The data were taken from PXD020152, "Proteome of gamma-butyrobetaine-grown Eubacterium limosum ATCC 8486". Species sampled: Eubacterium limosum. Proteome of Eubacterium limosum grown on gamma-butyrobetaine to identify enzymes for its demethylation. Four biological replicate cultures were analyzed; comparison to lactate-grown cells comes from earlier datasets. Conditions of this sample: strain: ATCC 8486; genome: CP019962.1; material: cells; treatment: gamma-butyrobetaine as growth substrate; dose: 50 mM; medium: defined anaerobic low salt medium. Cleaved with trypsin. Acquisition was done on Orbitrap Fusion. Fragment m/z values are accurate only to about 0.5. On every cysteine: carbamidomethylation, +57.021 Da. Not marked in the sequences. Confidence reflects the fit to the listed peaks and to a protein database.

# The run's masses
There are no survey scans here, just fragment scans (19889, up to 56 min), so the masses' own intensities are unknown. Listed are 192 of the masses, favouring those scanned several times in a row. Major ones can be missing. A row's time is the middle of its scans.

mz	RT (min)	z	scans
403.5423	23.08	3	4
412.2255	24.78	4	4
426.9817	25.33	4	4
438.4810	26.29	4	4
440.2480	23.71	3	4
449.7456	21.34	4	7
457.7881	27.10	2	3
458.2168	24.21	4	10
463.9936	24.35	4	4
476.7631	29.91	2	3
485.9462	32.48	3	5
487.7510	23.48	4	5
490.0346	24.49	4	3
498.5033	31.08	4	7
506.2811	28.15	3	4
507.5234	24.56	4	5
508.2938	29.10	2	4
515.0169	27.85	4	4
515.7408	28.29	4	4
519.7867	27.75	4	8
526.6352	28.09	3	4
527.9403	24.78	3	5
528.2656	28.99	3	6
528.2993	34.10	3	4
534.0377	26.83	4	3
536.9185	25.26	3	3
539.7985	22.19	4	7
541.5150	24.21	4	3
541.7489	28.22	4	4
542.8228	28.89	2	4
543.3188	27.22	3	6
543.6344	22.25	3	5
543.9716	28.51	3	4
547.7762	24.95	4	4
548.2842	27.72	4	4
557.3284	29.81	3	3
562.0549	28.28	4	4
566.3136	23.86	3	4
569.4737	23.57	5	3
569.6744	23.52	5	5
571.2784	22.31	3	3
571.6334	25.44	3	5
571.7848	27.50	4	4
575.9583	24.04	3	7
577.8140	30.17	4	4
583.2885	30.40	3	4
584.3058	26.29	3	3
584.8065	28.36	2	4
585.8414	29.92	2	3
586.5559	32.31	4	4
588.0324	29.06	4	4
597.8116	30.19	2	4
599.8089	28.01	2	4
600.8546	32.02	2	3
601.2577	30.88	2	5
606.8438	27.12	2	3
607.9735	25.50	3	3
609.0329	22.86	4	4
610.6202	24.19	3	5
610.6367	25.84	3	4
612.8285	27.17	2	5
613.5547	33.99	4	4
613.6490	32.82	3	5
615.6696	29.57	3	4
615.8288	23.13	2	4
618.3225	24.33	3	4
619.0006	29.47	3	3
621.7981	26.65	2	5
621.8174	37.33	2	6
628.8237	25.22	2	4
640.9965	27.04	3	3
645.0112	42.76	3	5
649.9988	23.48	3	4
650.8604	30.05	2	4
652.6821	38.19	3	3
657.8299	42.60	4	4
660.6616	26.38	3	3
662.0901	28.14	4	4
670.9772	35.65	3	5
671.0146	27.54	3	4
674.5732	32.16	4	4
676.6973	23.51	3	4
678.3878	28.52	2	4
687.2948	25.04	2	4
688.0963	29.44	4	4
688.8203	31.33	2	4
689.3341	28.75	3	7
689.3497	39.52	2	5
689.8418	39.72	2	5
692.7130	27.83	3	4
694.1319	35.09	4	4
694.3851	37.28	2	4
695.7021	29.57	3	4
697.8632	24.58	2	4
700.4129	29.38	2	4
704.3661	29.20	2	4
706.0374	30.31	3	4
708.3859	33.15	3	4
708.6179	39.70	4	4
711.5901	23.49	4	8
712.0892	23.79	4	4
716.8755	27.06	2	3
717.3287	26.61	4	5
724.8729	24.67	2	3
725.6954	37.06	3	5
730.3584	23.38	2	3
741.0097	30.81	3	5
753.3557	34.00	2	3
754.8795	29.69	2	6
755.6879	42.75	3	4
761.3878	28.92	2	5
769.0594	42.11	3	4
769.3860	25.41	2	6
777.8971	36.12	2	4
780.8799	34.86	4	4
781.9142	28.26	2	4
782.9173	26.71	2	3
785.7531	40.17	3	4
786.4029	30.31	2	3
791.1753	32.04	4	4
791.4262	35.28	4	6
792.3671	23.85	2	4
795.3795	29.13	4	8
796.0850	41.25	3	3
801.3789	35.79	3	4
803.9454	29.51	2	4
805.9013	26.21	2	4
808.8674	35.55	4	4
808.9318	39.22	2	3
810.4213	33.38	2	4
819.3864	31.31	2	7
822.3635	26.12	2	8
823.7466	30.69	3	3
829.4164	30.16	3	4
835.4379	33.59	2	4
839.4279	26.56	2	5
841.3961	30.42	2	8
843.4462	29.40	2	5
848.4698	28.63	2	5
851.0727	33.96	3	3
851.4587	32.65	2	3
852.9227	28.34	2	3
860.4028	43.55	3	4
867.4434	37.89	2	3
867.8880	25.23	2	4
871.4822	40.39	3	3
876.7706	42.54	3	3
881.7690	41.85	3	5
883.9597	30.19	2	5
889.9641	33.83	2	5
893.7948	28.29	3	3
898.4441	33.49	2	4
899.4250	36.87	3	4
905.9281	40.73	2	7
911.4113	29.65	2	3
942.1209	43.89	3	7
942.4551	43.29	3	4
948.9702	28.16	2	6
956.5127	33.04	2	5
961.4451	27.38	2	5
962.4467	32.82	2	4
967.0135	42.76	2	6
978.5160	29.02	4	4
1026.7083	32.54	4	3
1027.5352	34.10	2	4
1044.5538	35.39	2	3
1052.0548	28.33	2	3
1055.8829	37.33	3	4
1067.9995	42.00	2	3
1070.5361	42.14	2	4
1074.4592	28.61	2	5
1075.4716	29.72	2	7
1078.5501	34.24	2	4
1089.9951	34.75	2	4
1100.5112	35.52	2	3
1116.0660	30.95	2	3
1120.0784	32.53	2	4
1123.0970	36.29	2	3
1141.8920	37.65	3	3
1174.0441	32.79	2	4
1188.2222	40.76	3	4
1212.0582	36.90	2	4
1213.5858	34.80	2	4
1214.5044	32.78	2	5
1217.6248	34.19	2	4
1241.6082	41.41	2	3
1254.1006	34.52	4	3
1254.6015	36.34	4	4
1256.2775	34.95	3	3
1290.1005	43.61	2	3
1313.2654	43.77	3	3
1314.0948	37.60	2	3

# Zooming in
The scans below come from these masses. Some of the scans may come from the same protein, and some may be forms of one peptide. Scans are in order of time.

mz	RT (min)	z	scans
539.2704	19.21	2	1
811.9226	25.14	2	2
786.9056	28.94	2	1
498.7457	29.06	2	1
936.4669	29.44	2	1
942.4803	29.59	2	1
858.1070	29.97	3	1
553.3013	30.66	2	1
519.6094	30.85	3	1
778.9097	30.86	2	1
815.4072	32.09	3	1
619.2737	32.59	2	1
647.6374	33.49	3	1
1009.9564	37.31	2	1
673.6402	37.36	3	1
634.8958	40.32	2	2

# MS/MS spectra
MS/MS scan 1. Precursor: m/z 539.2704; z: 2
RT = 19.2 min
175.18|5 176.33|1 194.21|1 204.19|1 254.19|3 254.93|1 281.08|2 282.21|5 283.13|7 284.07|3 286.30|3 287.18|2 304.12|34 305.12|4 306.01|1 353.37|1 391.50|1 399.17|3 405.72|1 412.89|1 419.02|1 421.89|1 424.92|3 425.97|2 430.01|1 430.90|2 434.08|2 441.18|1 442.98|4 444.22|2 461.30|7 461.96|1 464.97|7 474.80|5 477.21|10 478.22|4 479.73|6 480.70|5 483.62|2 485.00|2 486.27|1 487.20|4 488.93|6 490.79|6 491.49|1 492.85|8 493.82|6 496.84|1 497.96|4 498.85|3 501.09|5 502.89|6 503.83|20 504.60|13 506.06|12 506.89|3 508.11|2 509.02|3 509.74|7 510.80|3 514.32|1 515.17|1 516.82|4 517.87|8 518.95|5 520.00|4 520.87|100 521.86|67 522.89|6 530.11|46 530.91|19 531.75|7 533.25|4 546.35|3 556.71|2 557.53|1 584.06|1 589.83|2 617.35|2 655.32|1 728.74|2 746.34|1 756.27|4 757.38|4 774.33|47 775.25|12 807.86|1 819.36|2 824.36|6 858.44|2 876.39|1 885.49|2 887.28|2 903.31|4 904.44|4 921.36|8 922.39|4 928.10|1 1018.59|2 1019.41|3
Fragment annotation:
ion	m/z
y1	175.18
y2	304.12
y6	824.36
y7	921.36
b2	254.19
b4	546.35
b6	774.33
b3-H2O	399.17
b6-H2O	756.27
precursor-H2O++	530.11
b6 isotope	775.25
y7 isotope	922.39
Sequence: RPYEVEER (prob. 0.90)

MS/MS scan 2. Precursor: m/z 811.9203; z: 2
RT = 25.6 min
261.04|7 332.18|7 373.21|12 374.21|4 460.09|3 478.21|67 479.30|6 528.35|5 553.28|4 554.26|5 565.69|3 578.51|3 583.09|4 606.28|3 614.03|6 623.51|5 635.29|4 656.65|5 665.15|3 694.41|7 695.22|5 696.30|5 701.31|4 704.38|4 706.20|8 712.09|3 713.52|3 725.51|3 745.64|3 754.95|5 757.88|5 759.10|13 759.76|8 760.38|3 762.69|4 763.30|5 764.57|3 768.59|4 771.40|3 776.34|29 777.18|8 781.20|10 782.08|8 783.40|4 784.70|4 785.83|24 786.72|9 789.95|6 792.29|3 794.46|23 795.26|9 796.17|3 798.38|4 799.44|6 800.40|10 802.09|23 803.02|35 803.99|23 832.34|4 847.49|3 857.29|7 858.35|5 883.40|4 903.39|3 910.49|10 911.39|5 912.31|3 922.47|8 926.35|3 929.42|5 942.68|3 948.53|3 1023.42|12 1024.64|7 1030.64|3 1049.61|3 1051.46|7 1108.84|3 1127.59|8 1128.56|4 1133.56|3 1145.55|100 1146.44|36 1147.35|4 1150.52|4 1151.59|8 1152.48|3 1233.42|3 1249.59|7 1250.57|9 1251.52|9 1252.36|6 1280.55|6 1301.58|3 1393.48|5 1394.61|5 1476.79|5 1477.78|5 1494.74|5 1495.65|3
Fragment annotation:
ion	m/z
y4	478.21
y8	910.49
y9	1023.42
y10	1151.59
y11	1280.55
y13	1494.74
b6	713.52
b7	800.40
b8	929.42
b9	1030.64
b10	1145.55
y10-H2O	1133.56
b7-NH3	783.40
b10-H2O	1127.59
precursor-H2O++	803.02
y4 isotope	479.30
b10 isotope	1146.44
y10 isotope	1152.48
y13 isotope	1495.65
Sequence: KTLEQLSETDPYAK (prob. 0.99)

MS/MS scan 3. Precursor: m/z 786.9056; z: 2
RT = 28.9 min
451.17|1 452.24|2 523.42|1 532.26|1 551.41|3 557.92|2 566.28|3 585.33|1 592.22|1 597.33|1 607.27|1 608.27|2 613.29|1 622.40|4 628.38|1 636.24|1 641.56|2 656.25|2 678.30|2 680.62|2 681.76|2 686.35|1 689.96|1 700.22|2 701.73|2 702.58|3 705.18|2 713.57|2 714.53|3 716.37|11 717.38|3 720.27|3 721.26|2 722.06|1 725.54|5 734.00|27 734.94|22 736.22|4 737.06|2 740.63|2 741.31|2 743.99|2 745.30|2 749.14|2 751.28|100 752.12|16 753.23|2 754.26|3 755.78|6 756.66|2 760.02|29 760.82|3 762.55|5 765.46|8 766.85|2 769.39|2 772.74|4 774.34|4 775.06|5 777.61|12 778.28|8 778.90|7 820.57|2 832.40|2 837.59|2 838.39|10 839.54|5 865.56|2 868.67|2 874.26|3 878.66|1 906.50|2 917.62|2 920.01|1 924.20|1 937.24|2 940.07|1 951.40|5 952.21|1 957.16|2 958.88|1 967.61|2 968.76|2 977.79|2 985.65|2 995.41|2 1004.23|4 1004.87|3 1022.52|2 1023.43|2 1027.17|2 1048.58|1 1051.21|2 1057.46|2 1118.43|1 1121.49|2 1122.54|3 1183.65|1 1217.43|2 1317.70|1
Fragment annotation:
ion	m/z
y4	566.28
y7	838.39
y8	951.40
y9	1022.52
b6	551.41
b7	622.40
b12	1122.54
precursor-H2O++	777.61
y7 isotope	839.54
y8 isotope	952.21
Sequence: VPAAIVALGNTDEM[Oxidation]R (prob. 0.90)

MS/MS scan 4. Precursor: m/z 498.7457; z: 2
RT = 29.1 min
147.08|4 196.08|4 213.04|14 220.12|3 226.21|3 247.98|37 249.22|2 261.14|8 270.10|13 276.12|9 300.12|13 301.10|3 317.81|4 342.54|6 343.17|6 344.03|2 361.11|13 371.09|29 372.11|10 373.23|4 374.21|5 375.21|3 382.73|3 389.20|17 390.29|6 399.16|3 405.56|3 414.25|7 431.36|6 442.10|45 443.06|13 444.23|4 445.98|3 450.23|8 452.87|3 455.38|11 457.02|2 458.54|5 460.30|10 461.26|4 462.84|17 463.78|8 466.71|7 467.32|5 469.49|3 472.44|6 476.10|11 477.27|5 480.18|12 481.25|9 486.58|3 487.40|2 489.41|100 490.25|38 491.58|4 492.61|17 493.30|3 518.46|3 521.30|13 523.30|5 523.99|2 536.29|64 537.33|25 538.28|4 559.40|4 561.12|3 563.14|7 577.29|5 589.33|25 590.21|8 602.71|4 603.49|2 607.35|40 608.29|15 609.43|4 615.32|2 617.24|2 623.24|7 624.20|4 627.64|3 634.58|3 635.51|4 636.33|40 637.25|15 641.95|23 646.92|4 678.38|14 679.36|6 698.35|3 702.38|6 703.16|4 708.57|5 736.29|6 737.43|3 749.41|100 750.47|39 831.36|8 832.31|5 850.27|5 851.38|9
Fragment annotation:
ion	m/z
y1	147.08
y2	261.14
y3	374.21
y4	521.30
y5	636.33
y6	749.41
y7++	455.38
b2	247.98
b3	361.11
b4	476.10
b5	623.24
b6	736.29
b7	850.27
b3-H2O	343.17
a2	220.12
precursor-H2O++	489.41
b4 isotope	477.27
y5 isotope	637.25
b6 isotope	737.43
y6 isotope	750.47
Sequence: SCLDFLNK (prob. 0.99)

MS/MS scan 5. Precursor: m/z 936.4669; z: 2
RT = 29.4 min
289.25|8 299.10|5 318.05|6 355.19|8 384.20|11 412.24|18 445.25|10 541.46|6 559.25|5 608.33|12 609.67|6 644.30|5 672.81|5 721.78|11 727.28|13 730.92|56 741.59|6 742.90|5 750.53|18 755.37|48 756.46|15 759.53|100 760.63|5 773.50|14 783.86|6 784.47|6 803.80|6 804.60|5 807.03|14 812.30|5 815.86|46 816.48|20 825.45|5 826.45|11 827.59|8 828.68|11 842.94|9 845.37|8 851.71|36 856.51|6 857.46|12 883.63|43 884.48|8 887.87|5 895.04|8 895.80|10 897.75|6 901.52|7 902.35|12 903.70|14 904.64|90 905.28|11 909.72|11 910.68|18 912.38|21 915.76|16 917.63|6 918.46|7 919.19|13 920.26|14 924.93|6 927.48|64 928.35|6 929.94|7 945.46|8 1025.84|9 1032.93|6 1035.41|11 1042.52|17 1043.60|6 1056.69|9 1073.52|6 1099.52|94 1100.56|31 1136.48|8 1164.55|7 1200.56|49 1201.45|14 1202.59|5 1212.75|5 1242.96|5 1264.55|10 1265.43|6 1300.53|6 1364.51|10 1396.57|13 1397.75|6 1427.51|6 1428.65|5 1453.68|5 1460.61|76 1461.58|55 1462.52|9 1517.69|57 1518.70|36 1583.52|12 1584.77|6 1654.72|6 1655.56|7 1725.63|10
Fragment annotation:
ion	m/z
y3	289.25
y5	445.25
y6	608.33
y7	755.37
y8	826.45
y10	1042.52
y11	1099.52
y12	1200.56
y14	1460.61
y14++	730.92
y15	1517.69
y15++	759.53
y16++	815.86
y17++	851.71
b4	355.19
b5	412.24
b8	773.50
b10	945.46
b13	1264.55
b14	1427.51
b17	1654.72
y15-H2O++	750.53
y16-H2O++	807.03
a5	384.20
a7	644.30
y7 isotope	756.46
y8 isotope	827.59
y10 isotope	1043.60
y11 isotope	1100.56
y12 isotope	1201.45
b13 isotope	1265.43
b14 isotope	1428.65
y14 isotope	1461.58
y15 isotope	1518.70
b17 isotope	1655.56
Sequence: IGALGPYTGDTAM[Oxidation]YGVAAK (prob. 0.99)

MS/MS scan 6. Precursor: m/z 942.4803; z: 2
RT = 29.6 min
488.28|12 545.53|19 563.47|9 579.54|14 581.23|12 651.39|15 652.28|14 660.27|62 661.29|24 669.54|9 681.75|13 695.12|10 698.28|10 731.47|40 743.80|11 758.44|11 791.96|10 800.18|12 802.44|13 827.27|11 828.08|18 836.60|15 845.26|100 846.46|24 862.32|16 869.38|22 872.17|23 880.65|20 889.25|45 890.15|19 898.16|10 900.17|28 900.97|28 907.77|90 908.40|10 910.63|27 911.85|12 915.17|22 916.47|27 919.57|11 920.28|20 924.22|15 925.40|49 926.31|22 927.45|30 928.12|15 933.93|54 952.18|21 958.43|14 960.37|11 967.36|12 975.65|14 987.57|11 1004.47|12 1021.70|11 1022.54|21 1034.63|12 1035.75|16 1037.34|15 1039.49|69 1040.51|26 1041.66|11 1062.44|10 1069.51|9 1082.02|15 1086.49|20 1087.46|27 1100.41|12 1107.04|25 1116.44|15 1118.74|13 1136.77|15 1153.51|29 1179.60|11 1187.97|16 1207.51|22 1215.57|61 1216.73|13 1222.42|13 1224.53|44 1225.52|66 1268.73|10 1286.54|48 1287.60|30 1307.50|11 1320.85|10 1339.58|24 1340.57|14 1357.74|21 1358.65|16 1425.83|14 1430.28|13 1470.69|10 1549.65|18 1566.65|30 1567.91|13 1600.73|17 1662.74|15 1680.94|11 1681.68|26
Fragment annotation:
ion	m/z
y5	488.28
y7	660.27
y8	731.47
y9	845.26
y10	958.43
y11	1086.49
y12	1215.57
y13	1286.54
y14	1357.74
y15	1470.69
b10	1039.49
b11	1153.51
b12	1224.53
b13	1339.58
b16	1566.65
b6-NH3	581.23
b9-H2O	908.40
b12-NH3	1207.51
b16-NH3	1549.65
b17-H2O	1662.74
y7 isotope	661.29
b10 isotope	1040.51
y12 isotope	1216.73
y13 isotope	1287.60
y14 isotope	1358.65
Sequence: NGIELAAEQINAN[Deamidated]GGINGK (prob. 0.95)

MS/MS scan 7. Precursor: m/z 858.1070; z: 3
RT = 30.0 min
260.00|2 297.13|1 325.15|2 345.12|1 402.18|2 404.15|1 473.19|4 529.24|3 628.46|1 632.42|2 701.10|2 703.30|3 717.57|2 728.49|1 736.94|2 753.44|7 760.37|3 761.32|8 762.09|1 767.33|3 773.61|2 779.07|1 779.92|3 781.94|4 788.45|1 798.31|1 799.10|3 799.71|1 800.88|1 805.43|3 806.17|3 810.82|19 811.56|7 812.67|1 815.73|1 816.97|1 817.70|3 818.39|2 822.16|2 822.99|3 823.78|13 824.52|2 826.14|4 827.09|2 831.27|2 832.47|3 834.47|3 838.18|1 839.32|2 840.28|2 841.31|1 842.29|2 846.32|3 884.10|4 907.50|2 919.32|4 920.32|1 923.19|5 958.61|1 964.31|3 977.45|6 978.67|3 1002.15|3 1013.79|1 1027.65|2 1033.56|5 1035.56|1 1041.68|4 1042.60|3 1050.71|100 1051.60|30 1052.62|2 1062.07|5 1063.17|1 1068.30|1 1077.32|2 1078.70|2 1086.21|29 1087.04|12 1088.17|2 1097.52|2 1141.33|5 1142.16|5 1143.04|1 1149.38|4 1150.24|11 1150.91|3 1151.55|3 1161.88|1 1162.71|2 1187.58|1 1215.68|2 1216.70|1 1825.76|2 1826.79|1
Fragment annotation:
ion	m/z
y8	977.45
y12++	773.61
y15++	923.19
y17++	1002.15
y18++	1050.71
y19++	1086.21
y20++	1150.24
y21++	1215.68
y21+++	810.82
b5	473.19
y18-H2O++	1041.68
y20-H2O+++	761.32
Sequence: AAMQAPSAGNQRPWEFIVVEDKK (prob. 0.99)

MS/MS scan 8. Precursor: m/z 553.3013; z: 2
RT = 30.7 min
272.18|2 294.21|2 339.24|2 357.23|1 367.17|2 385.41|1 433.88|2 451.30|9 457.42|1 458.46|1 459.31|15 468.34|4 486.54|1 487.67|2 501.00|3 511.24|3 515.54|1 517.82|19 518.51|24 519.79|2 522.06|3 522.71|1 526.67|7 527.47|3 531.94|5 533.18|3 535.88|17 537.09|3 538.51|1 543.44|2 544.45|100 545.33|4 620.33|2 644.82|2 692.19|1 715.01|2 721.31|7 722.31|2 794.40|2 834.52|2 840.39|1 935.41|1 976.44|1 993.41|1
Fragment annotation:
ion	m/z
y5	721.31
y7-H2O++	459.31
b7-H2O	794.40
precursor-H2O++	544.45
y5 isotope	722.31
Sequence: LGTITYYFK (prob. 0.99)

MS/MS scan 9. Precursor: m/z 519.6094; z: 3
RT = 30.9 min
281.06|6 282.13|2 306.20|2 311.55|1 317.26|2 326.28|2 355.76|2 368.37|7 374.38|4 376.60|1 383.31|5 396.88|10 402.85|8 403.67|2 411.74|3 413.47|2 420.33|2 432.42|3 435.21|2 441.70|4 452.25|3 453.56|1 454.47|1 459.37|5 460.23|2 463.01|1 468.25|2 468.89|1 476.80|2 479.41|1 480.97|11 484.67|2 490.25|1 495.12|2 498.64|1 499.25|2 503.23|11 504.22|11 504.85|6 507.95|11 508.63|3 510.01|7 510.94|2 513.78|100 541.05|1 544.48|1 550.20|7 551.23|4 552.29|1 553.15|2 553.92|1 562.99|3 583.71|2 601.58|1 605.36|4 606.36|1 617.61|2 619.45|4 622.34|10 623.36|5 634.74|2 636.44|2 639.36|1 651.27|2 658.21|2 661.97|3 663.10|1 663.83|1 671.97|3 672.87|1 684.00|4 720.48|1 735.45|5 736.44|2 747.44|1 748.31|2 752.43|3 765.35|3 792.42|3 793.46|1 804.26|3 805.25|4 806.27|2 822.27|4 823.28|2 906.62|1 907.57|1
Against scan 3, the neutral mass is about 15.99 Da lighter. The peaks in common include scan 3's b7. Shifted by that mass: that scan's y4 to 550.20, y7 to 822.27.
Fragment annotation:
ion	m/z
y4	550.20
y5	651.27
y6	765.35
y7	822.27
y7++	411.74
y8++	468.25
b5	452.25
b7	622.34
b8	735.45
b9	792.42
b9++	396.88
b11++ or y9++	504.22
precursor-H2O+++	513.78
b7 isotope	623.36
b8 isotope	736.44
b9 isotope	793.46
y7 isotope	823.28
Sequence: VPAAIVALGNTDEMR (prob. 0.99)

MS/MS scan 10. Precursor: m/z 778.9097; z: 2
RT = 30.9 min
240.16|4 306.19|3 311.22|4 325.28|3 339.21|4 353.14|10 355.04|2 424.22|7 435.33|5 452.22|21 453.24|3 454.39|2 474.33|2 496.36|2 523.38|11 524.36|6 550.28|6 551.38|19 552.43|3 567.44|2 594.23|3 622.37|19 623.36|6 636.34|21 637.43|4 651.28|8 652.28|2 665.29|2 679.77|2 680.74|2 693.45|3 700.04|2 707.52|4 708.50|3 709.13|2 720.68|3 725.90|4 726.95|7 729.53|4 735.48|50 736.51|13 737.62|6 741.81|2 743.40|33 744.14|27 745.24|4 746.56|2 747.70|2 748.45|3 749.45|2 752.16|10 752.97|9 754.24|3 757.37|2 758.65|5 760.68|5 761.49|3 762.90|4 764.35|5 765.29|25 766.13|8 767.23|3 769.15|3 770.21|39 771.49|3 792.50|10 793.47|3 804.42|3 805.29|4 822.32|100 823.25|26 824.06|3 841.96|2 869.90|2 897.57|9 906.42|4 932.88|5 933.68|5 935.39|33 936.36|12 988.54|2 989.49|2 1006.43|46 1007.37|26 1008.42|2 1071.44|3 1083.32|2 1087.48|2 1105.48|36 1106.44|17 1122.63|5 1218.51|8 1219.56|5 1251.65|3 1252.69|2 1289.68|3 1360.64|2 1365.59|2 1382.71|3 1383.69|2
Same neutral mass as scan 9, at another charge and at about the same time. The peaks in common include that scan's b5, b7, b8, b9, y4, y5, y6 and y7.
Fragment annotation:
ion	m/z
y2	306.19
y4	550.28
y5	651.28
y6	765.29
y7	822.32
y8	935.39
y9	1006.43
y10	1105.48
y11	1218.51
y12	1289.68
y13	1360.64
b4	339.21
b5	452.22
b6	551.38
b7	622.37
b8	735.48
b9	792.50
b10	906.42
b12	1122.63
b13	1251.65
b14	1382.71
y7-NH3	805.29
y10-H2O	1087.48
y12-H2O++	636.34
b14-NH3	1365.59
a3	240.16
a4	311.22
a5	424.22
a6	523.38
precursor-H2O++	770.21
b5 isotope	453.24
b6 isotope	552.43
b7 isotope	623.36
y5 isotope	652.28
b8 isotope	736.51
y6 isotope	766.13
b9 isotope	793.47
y7 isotope	823.25
y8 isotope	936.36
y9 isotope	1007.37
y10 isotope	1106.44
y11 isotope	1219.56
b13 isotope	1252.69
b14 isotope	1383.69
Sequence: VPAAIVALGNTDEMR (prob. 0.99)

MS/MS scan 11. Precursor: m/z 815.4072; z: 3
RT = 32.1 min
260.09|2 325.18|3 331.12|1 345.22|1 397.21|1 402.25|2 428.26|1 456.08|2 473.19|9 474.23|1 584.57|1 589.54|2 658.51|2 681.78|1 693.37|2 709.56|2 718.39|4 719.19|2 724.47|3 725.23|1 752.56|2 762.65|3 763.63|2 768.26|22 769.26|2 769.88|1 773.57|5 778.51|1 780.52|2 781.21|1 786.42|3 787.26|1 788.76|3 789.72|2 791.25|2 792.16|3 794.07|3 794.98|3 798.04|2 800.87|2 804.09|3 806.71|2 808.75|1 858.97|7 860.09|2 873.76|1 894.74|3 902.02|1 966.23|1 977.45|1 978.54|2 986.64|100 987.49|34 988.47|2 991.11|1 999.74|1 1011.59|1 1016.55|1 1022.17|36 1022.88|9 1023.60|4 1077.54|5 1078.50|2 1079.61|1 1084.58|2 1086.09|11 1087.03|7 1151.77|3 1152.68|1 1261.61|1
Compared with scan 7, the neutral mass is about 128.10 Da lighter. Recurring here: scan 7's b5. Moved by the same mass, divided by the ion's charge: scan 7's y15++ to 858.97 (y14++ here), y18++ to 986.64 (y17++ here), y19++ to 1022.17 (y18++ here), y20++ to 1086.09 (y19++ here), y21++ to 1151.77 (y20++ here).
Fragment annotation:
ion	m/z
y8	978.54
y12++	773.57
y14++	858.97
y15++	894.74
y17++	986.64
y18++	1022.17
y19++	1086.09
y20++	1151.77
b5	473.19
y20+++ or b9-NH3	768.26
b5 isotope	474.23
Sequence: AAMQAPSAGNQRPWEFIVVEDK (prob. 0.99)

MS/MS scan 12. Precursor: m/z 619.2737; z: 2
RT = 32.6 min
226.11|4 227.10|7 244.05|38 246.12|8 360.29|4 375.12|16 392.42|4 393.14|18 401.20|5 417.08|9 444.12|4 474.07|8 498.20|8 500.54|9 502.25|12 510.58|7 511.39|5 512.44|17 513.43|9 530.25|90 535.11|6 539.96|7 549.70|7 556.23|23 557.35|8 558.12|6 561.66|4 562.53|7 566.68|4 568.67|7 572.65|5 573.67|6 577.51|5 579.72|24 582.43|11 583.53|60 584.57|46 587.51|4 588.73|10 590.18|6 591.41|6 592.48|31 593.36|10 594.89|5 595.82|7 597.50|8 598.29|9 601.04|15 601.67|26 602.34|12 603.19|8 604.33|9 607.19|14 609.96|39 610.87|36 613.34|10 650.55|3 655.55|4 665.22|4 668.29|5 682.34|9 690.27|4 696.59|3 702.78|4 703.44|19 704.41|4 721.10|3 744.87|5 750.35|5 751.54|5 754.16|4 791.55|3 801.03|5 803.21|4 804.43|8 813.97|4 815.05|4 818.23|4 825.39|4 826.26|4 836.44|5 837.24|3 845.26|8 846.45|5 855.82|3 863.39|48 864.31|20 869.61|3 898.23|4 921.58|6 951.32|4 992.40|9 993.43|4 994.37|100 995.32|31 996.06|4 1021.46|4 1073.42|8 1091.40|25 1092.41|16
Fragment annotation:
ion	m/z
y2	246.12
y3	393.14
y4	556.23
y5	703.44
y6	863.39
y7	994.37
y7++	498.20
b2	244.05
b3	375.12
b4	535.11
b5	682.34
b6	845.26
b7	992.40
b8	1091.40
b2-H2O	226.11
b2-NH3	227.10
b5-NH3	665.22
b8-H2O	1073.42
precursor-H2O++	609.96
y4 isotope	557.35
y5 isotope	704.41
y6 isotope	864.31
b7 isotope	993.43
y7 isotope	995.32
b8 isotope	1092.41
Sequence: DQMCFYFVK (prob. 0.99)

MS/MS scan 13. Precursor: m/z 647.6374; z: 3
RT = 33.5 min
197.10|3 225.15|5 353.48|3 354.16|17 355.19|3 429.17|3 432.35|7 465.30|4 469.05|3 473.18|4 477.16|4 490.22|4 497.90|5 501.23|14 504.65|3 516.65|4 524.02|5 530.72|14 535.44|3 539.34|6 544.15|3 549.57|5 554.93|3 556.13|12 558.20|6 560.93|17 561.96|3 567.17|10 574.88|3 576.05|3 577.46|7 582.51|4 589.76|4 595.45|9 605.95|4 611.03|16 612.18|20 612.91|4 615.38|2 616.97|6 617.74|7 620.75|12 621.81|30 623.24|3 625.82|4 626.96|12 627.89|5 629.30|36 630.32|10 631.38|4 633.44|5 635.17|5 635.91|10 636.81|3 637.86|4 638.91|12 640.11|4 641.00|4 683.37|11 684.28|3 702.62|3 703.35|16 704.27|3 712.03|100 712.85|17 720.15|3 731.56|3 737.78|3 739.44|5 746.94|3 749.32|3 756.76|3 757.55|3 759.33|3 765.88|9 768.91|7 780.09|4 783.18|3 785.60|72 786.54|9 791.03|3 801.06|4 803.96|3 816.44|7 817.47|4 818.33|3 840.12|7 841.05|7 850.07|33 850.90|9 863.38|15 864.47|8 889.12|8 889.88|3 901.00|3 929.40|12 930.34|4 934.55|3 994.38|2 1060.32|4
Against scan 12, the neutral mass is about 703.36 Da heavier. Shared peaks include that scan's y4, y5, y6 and y7. Moved by the same mass, divided by the ion's charge: scan 12's y7++ to 850.07 (y13++ here).
Fragment annotation:
ion	m/z
y4	556.13
y5	703.35
y6	863.38
y7	994.38
y10++	683.37
y11++	712.03
y12++	785.60
y13++	850.07
y13+++	567.17
b3-H2O	354.16
b4-H2O	501.23
b8-H2O	929.40
b9-H2O++	530.72
b12-H2O++	765.88
b14-H2O++	889.12
b3-H2O isotope	355.19
y6 isotope	864.47
b8-H2O isotope	930.34
Sequence: EIEFGKDQMCFYFVK (prob. 0.99)

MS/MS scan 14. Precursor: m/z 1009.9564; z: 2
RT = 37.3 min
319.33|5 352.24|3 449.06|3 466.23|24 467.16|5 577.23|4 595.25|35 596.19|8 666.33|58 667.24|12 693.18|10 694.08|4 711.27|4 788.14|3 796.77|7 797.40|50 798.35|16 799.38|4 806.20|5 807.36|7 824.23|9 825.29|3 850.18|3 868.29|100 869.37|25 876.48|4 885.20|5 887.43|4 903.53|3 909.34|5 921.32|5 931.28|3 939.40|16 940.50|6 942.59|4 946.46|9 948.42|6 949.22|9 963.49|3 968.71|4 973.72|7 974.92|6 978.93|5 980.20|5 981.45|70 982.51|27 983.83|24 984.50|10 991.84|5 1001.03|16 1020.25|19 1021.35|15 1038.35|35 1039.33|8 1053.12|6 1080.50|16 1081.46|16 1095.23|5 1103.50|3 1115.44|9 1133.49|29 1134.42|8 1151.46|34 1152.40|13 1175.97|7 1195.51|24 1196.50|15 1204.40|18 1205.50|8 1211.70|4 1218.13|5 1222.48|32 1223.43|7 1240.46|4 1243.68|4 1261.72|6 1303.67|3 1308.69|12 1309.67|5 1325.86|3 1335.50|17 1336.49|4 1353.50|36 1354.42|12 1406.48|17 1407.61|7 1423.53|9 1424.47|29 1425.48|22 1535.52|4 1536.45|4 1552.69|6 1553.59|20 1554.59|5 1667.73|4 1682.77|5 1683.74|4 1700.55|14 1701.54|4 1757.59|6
Fragment annotation:
ion	m/z
y4	466.23
y5	595.25
y6	666.33
y7	797.40
y8	868.29
y9	981.45
y10	1080.50
y11	1195.51
y12	1308.69
y13	1423.53
y14	1552.69
y15	1667.73
b3	352.24
b4	467.16
b5	596.19
b6	711.27
b7	824.23
b8	939.40
b9	1038.35
b10	1151.46
b11	1222.48
b12	1353.50
b13	1424.47
b14	1553.59
b15	1700.55
b16	1757.59
y5-H2O	577.23
y9-H2O	963.49
b6-H2O	693.18
b7-H2O	806.20
b8-H2O	921.32
b10-H2O	1133.49
b11-H2O	1204.40
b12-H2O	1335.50
b13-H2O	1406.48
b15-H2O	1682.77
precursor-H2O++	1001.03
y6 isotope	667.24
b6-H2O isotope	694.08
y7 isotope	798.35
b7 isotope	825.29
y8 isotope	869.37
b8 isotope	940.50
y9 isotope	982.51
b9 isotope	1039.33
b10-H2O isotope	1134.42
b10 isotope	1152.40
y11 isotope	1196.50
b11-H2O isotope	1205.50
b11 isotope	1223.43
y12 isotope	1309.67
b12-H2O isotope	1336.49
b12 isotope	1354.42
b13-H2O isotope	1407.61
b13 isotope	1425.48
b14 isotope	1554.59
b15-H2O isotope	1683.74
b15 isotope	1701.54
Sequence: SYTDEDLDVIAMAEFGSR (prob. 0.99)

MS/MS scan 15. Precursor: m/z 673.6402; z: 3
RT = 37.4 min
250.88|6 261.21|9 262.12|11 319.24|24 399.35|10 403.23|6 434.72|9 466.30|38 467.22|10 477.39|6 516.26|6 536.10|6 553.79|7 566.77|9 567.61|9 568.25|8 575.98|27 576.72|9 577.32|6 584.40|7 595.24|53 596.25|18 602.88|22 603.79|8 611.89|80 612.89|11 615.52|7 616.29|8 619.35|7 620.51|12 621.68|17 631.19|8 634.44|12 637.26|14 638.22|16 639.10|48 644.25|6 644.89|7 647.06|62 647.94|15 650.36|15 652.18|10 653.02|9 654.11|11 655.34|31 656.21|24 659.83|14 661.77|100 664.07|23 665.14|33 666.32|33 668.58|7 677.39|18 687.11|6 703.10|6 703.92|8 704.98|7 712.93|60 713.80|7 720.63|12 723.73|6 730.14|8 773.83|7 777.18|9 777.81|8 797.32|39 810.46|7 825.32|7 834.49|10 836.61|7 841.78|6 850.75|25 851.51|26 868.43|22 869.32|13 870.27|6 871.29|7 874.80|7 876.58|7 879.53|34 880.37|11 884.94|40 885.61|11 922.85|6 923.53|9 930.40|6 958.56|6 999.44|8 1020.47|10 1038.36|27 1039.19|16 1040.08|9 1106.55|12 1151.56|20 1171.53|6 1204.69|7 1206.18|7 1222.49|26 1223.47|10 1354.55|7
Same neutral mass as scan 14, in a different charge state and at about the same time. Recurring here: scan 14's b9, b10, b11, y4, y5, y6, y7 and y8.
Fragment annotation:
ion	m/z
y2	262.12
y3	319.24
y4	466.30
y5	595.24
y6	666.32
y7	797.32
y7++	399.35
y8	868.43
y8++	434.72
y15++	834.49
y16++	884.94
b9	1038.36
b10	1151.56
b10++	576.72
b11	1222.49
b11++	611.89
b12++	677.39
b15++	850.75
b16++	879.53
b17++	922.85
y5-H2O	577.32
b11-H2O++	602.88
y14++ or b14++	777.18
y8 isotope	869.32
b9 isotope	1039.19
b11 isotope	1223.47
Sequence: SYTDEDLDVIAMAEFGSR (prob. 0.99)

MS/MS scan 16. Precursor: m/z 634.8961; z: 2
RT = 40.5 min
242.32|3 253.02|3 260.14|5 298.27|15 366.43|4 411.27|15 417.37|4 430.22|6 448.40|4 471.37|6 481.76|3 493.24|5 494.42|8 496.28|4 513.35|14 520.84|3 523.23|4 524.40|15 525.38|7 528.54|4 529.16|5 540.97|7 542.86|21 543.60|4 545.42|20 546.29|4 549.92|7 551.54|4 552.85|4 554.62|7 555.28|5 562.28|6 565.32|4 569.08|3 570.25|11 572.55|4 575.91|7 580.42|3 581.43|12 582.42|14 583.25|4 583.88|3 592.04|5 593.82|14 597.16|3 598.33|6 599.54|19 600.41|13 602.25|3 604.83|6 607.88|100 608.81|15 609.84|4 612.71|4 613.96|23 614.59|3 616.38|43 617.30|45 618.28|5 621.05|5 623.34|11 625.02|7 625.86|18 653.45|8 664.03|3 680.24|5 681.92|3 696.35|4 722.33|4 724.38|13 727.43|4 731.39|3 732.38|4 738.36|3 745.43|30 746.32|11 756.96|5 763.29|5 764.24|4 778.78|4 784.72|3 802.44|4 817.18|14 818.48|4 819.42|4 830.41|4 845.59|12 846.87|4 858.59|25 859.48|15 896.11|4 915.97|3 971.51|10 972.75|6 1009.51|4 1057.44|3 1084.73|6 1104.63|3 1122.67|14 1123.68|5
Fragment annotation: no assignments
Sequence: no reliable match

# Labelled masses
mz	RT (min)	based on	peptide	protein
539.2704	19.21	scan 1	RPYEVEER	Nitroreductase family protein (A0AAC9QWV9)
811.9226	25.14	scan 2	KTLEQLSETDPYAK	Nitroreductase family protein (A0AAC9QWV9)
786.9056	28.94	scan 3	VPAAIVALGNTDEM[Oxidation]R	Nitroreductase family protein (A0AAC9QWV9)
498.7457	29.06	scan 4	SCLDFLNK	TetR family transcriptional regulator (A0AAC9W346)
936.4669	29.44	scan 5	IGALGPYTGDTAM[Oxidation]YGVAAK	ABC transporter substrate-binding protein (A0AAC9W369)
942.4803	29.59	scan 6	NGIELAAEQINAN[Deamidated]GGINGK	ABC transporter substrate-binding protein (A0AAC9W369)
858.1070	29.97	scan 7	AAMQAPSAGNQRPWEFIVVEDKK	Nitroreductase family protein (A0AAC9QWV9)
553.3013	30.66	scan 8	LGTITYYFK	TetR family transcriptional regulator (A0AAC9W346)
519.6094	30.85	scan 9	VPAAIVALGNTDEMR	Nitroreductase family protein (A0AAC9QWV9)
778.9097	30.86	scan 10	VPAAIVALGNTDEMR	Nitroreductase family protein (A0AAC9QWV9)
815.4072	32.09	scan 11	AAMQAPSAGNQRPWEFIVVEDK	Nitroreductase family protein (A0AAC9QWV9)
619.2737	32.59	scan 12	DQMCFYFVK	TetR family transcriptional regulator (A0AAC9W346)
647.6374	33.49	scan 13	EIEFGKDQMCFYFVK	TetR family transcriptional regulator (A0AAC9W346)
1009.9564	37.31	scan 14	SYTDEDLDVIAMAEFGSR	TetR family transcriptional regulator (A0AAC9W346)
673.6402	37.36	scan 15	SYTDEDLDVIAMAEFGSR	TetR family transcriptional regulator (A0AAC9W346)
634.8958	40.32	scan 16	unknown	-

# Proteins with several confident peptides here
- Scans 1, 2, 3, 7, 9, 10 and 11: 5 peptides of Nitroreductase family protein (B2M23_16820, A0AAC9QWV9). These scans cover residues 29-64, 69-83 and 148-155 of its 169 residues.
- Scans 4, 8, 12, 13, 14 and 15: 5 peptides of TetR family transcriptional regulator (B2M23_12545, A0AAC9W346). These scans cover residues 44-52, 131-156 and 167-181 of its 217 residues.
- Scans 5 and 6: 2 peptides of ABC transporter substrate-binding protein (B2M23_08740, A0AAC9W369). These scans cover residues 38-75 of its 388 residues.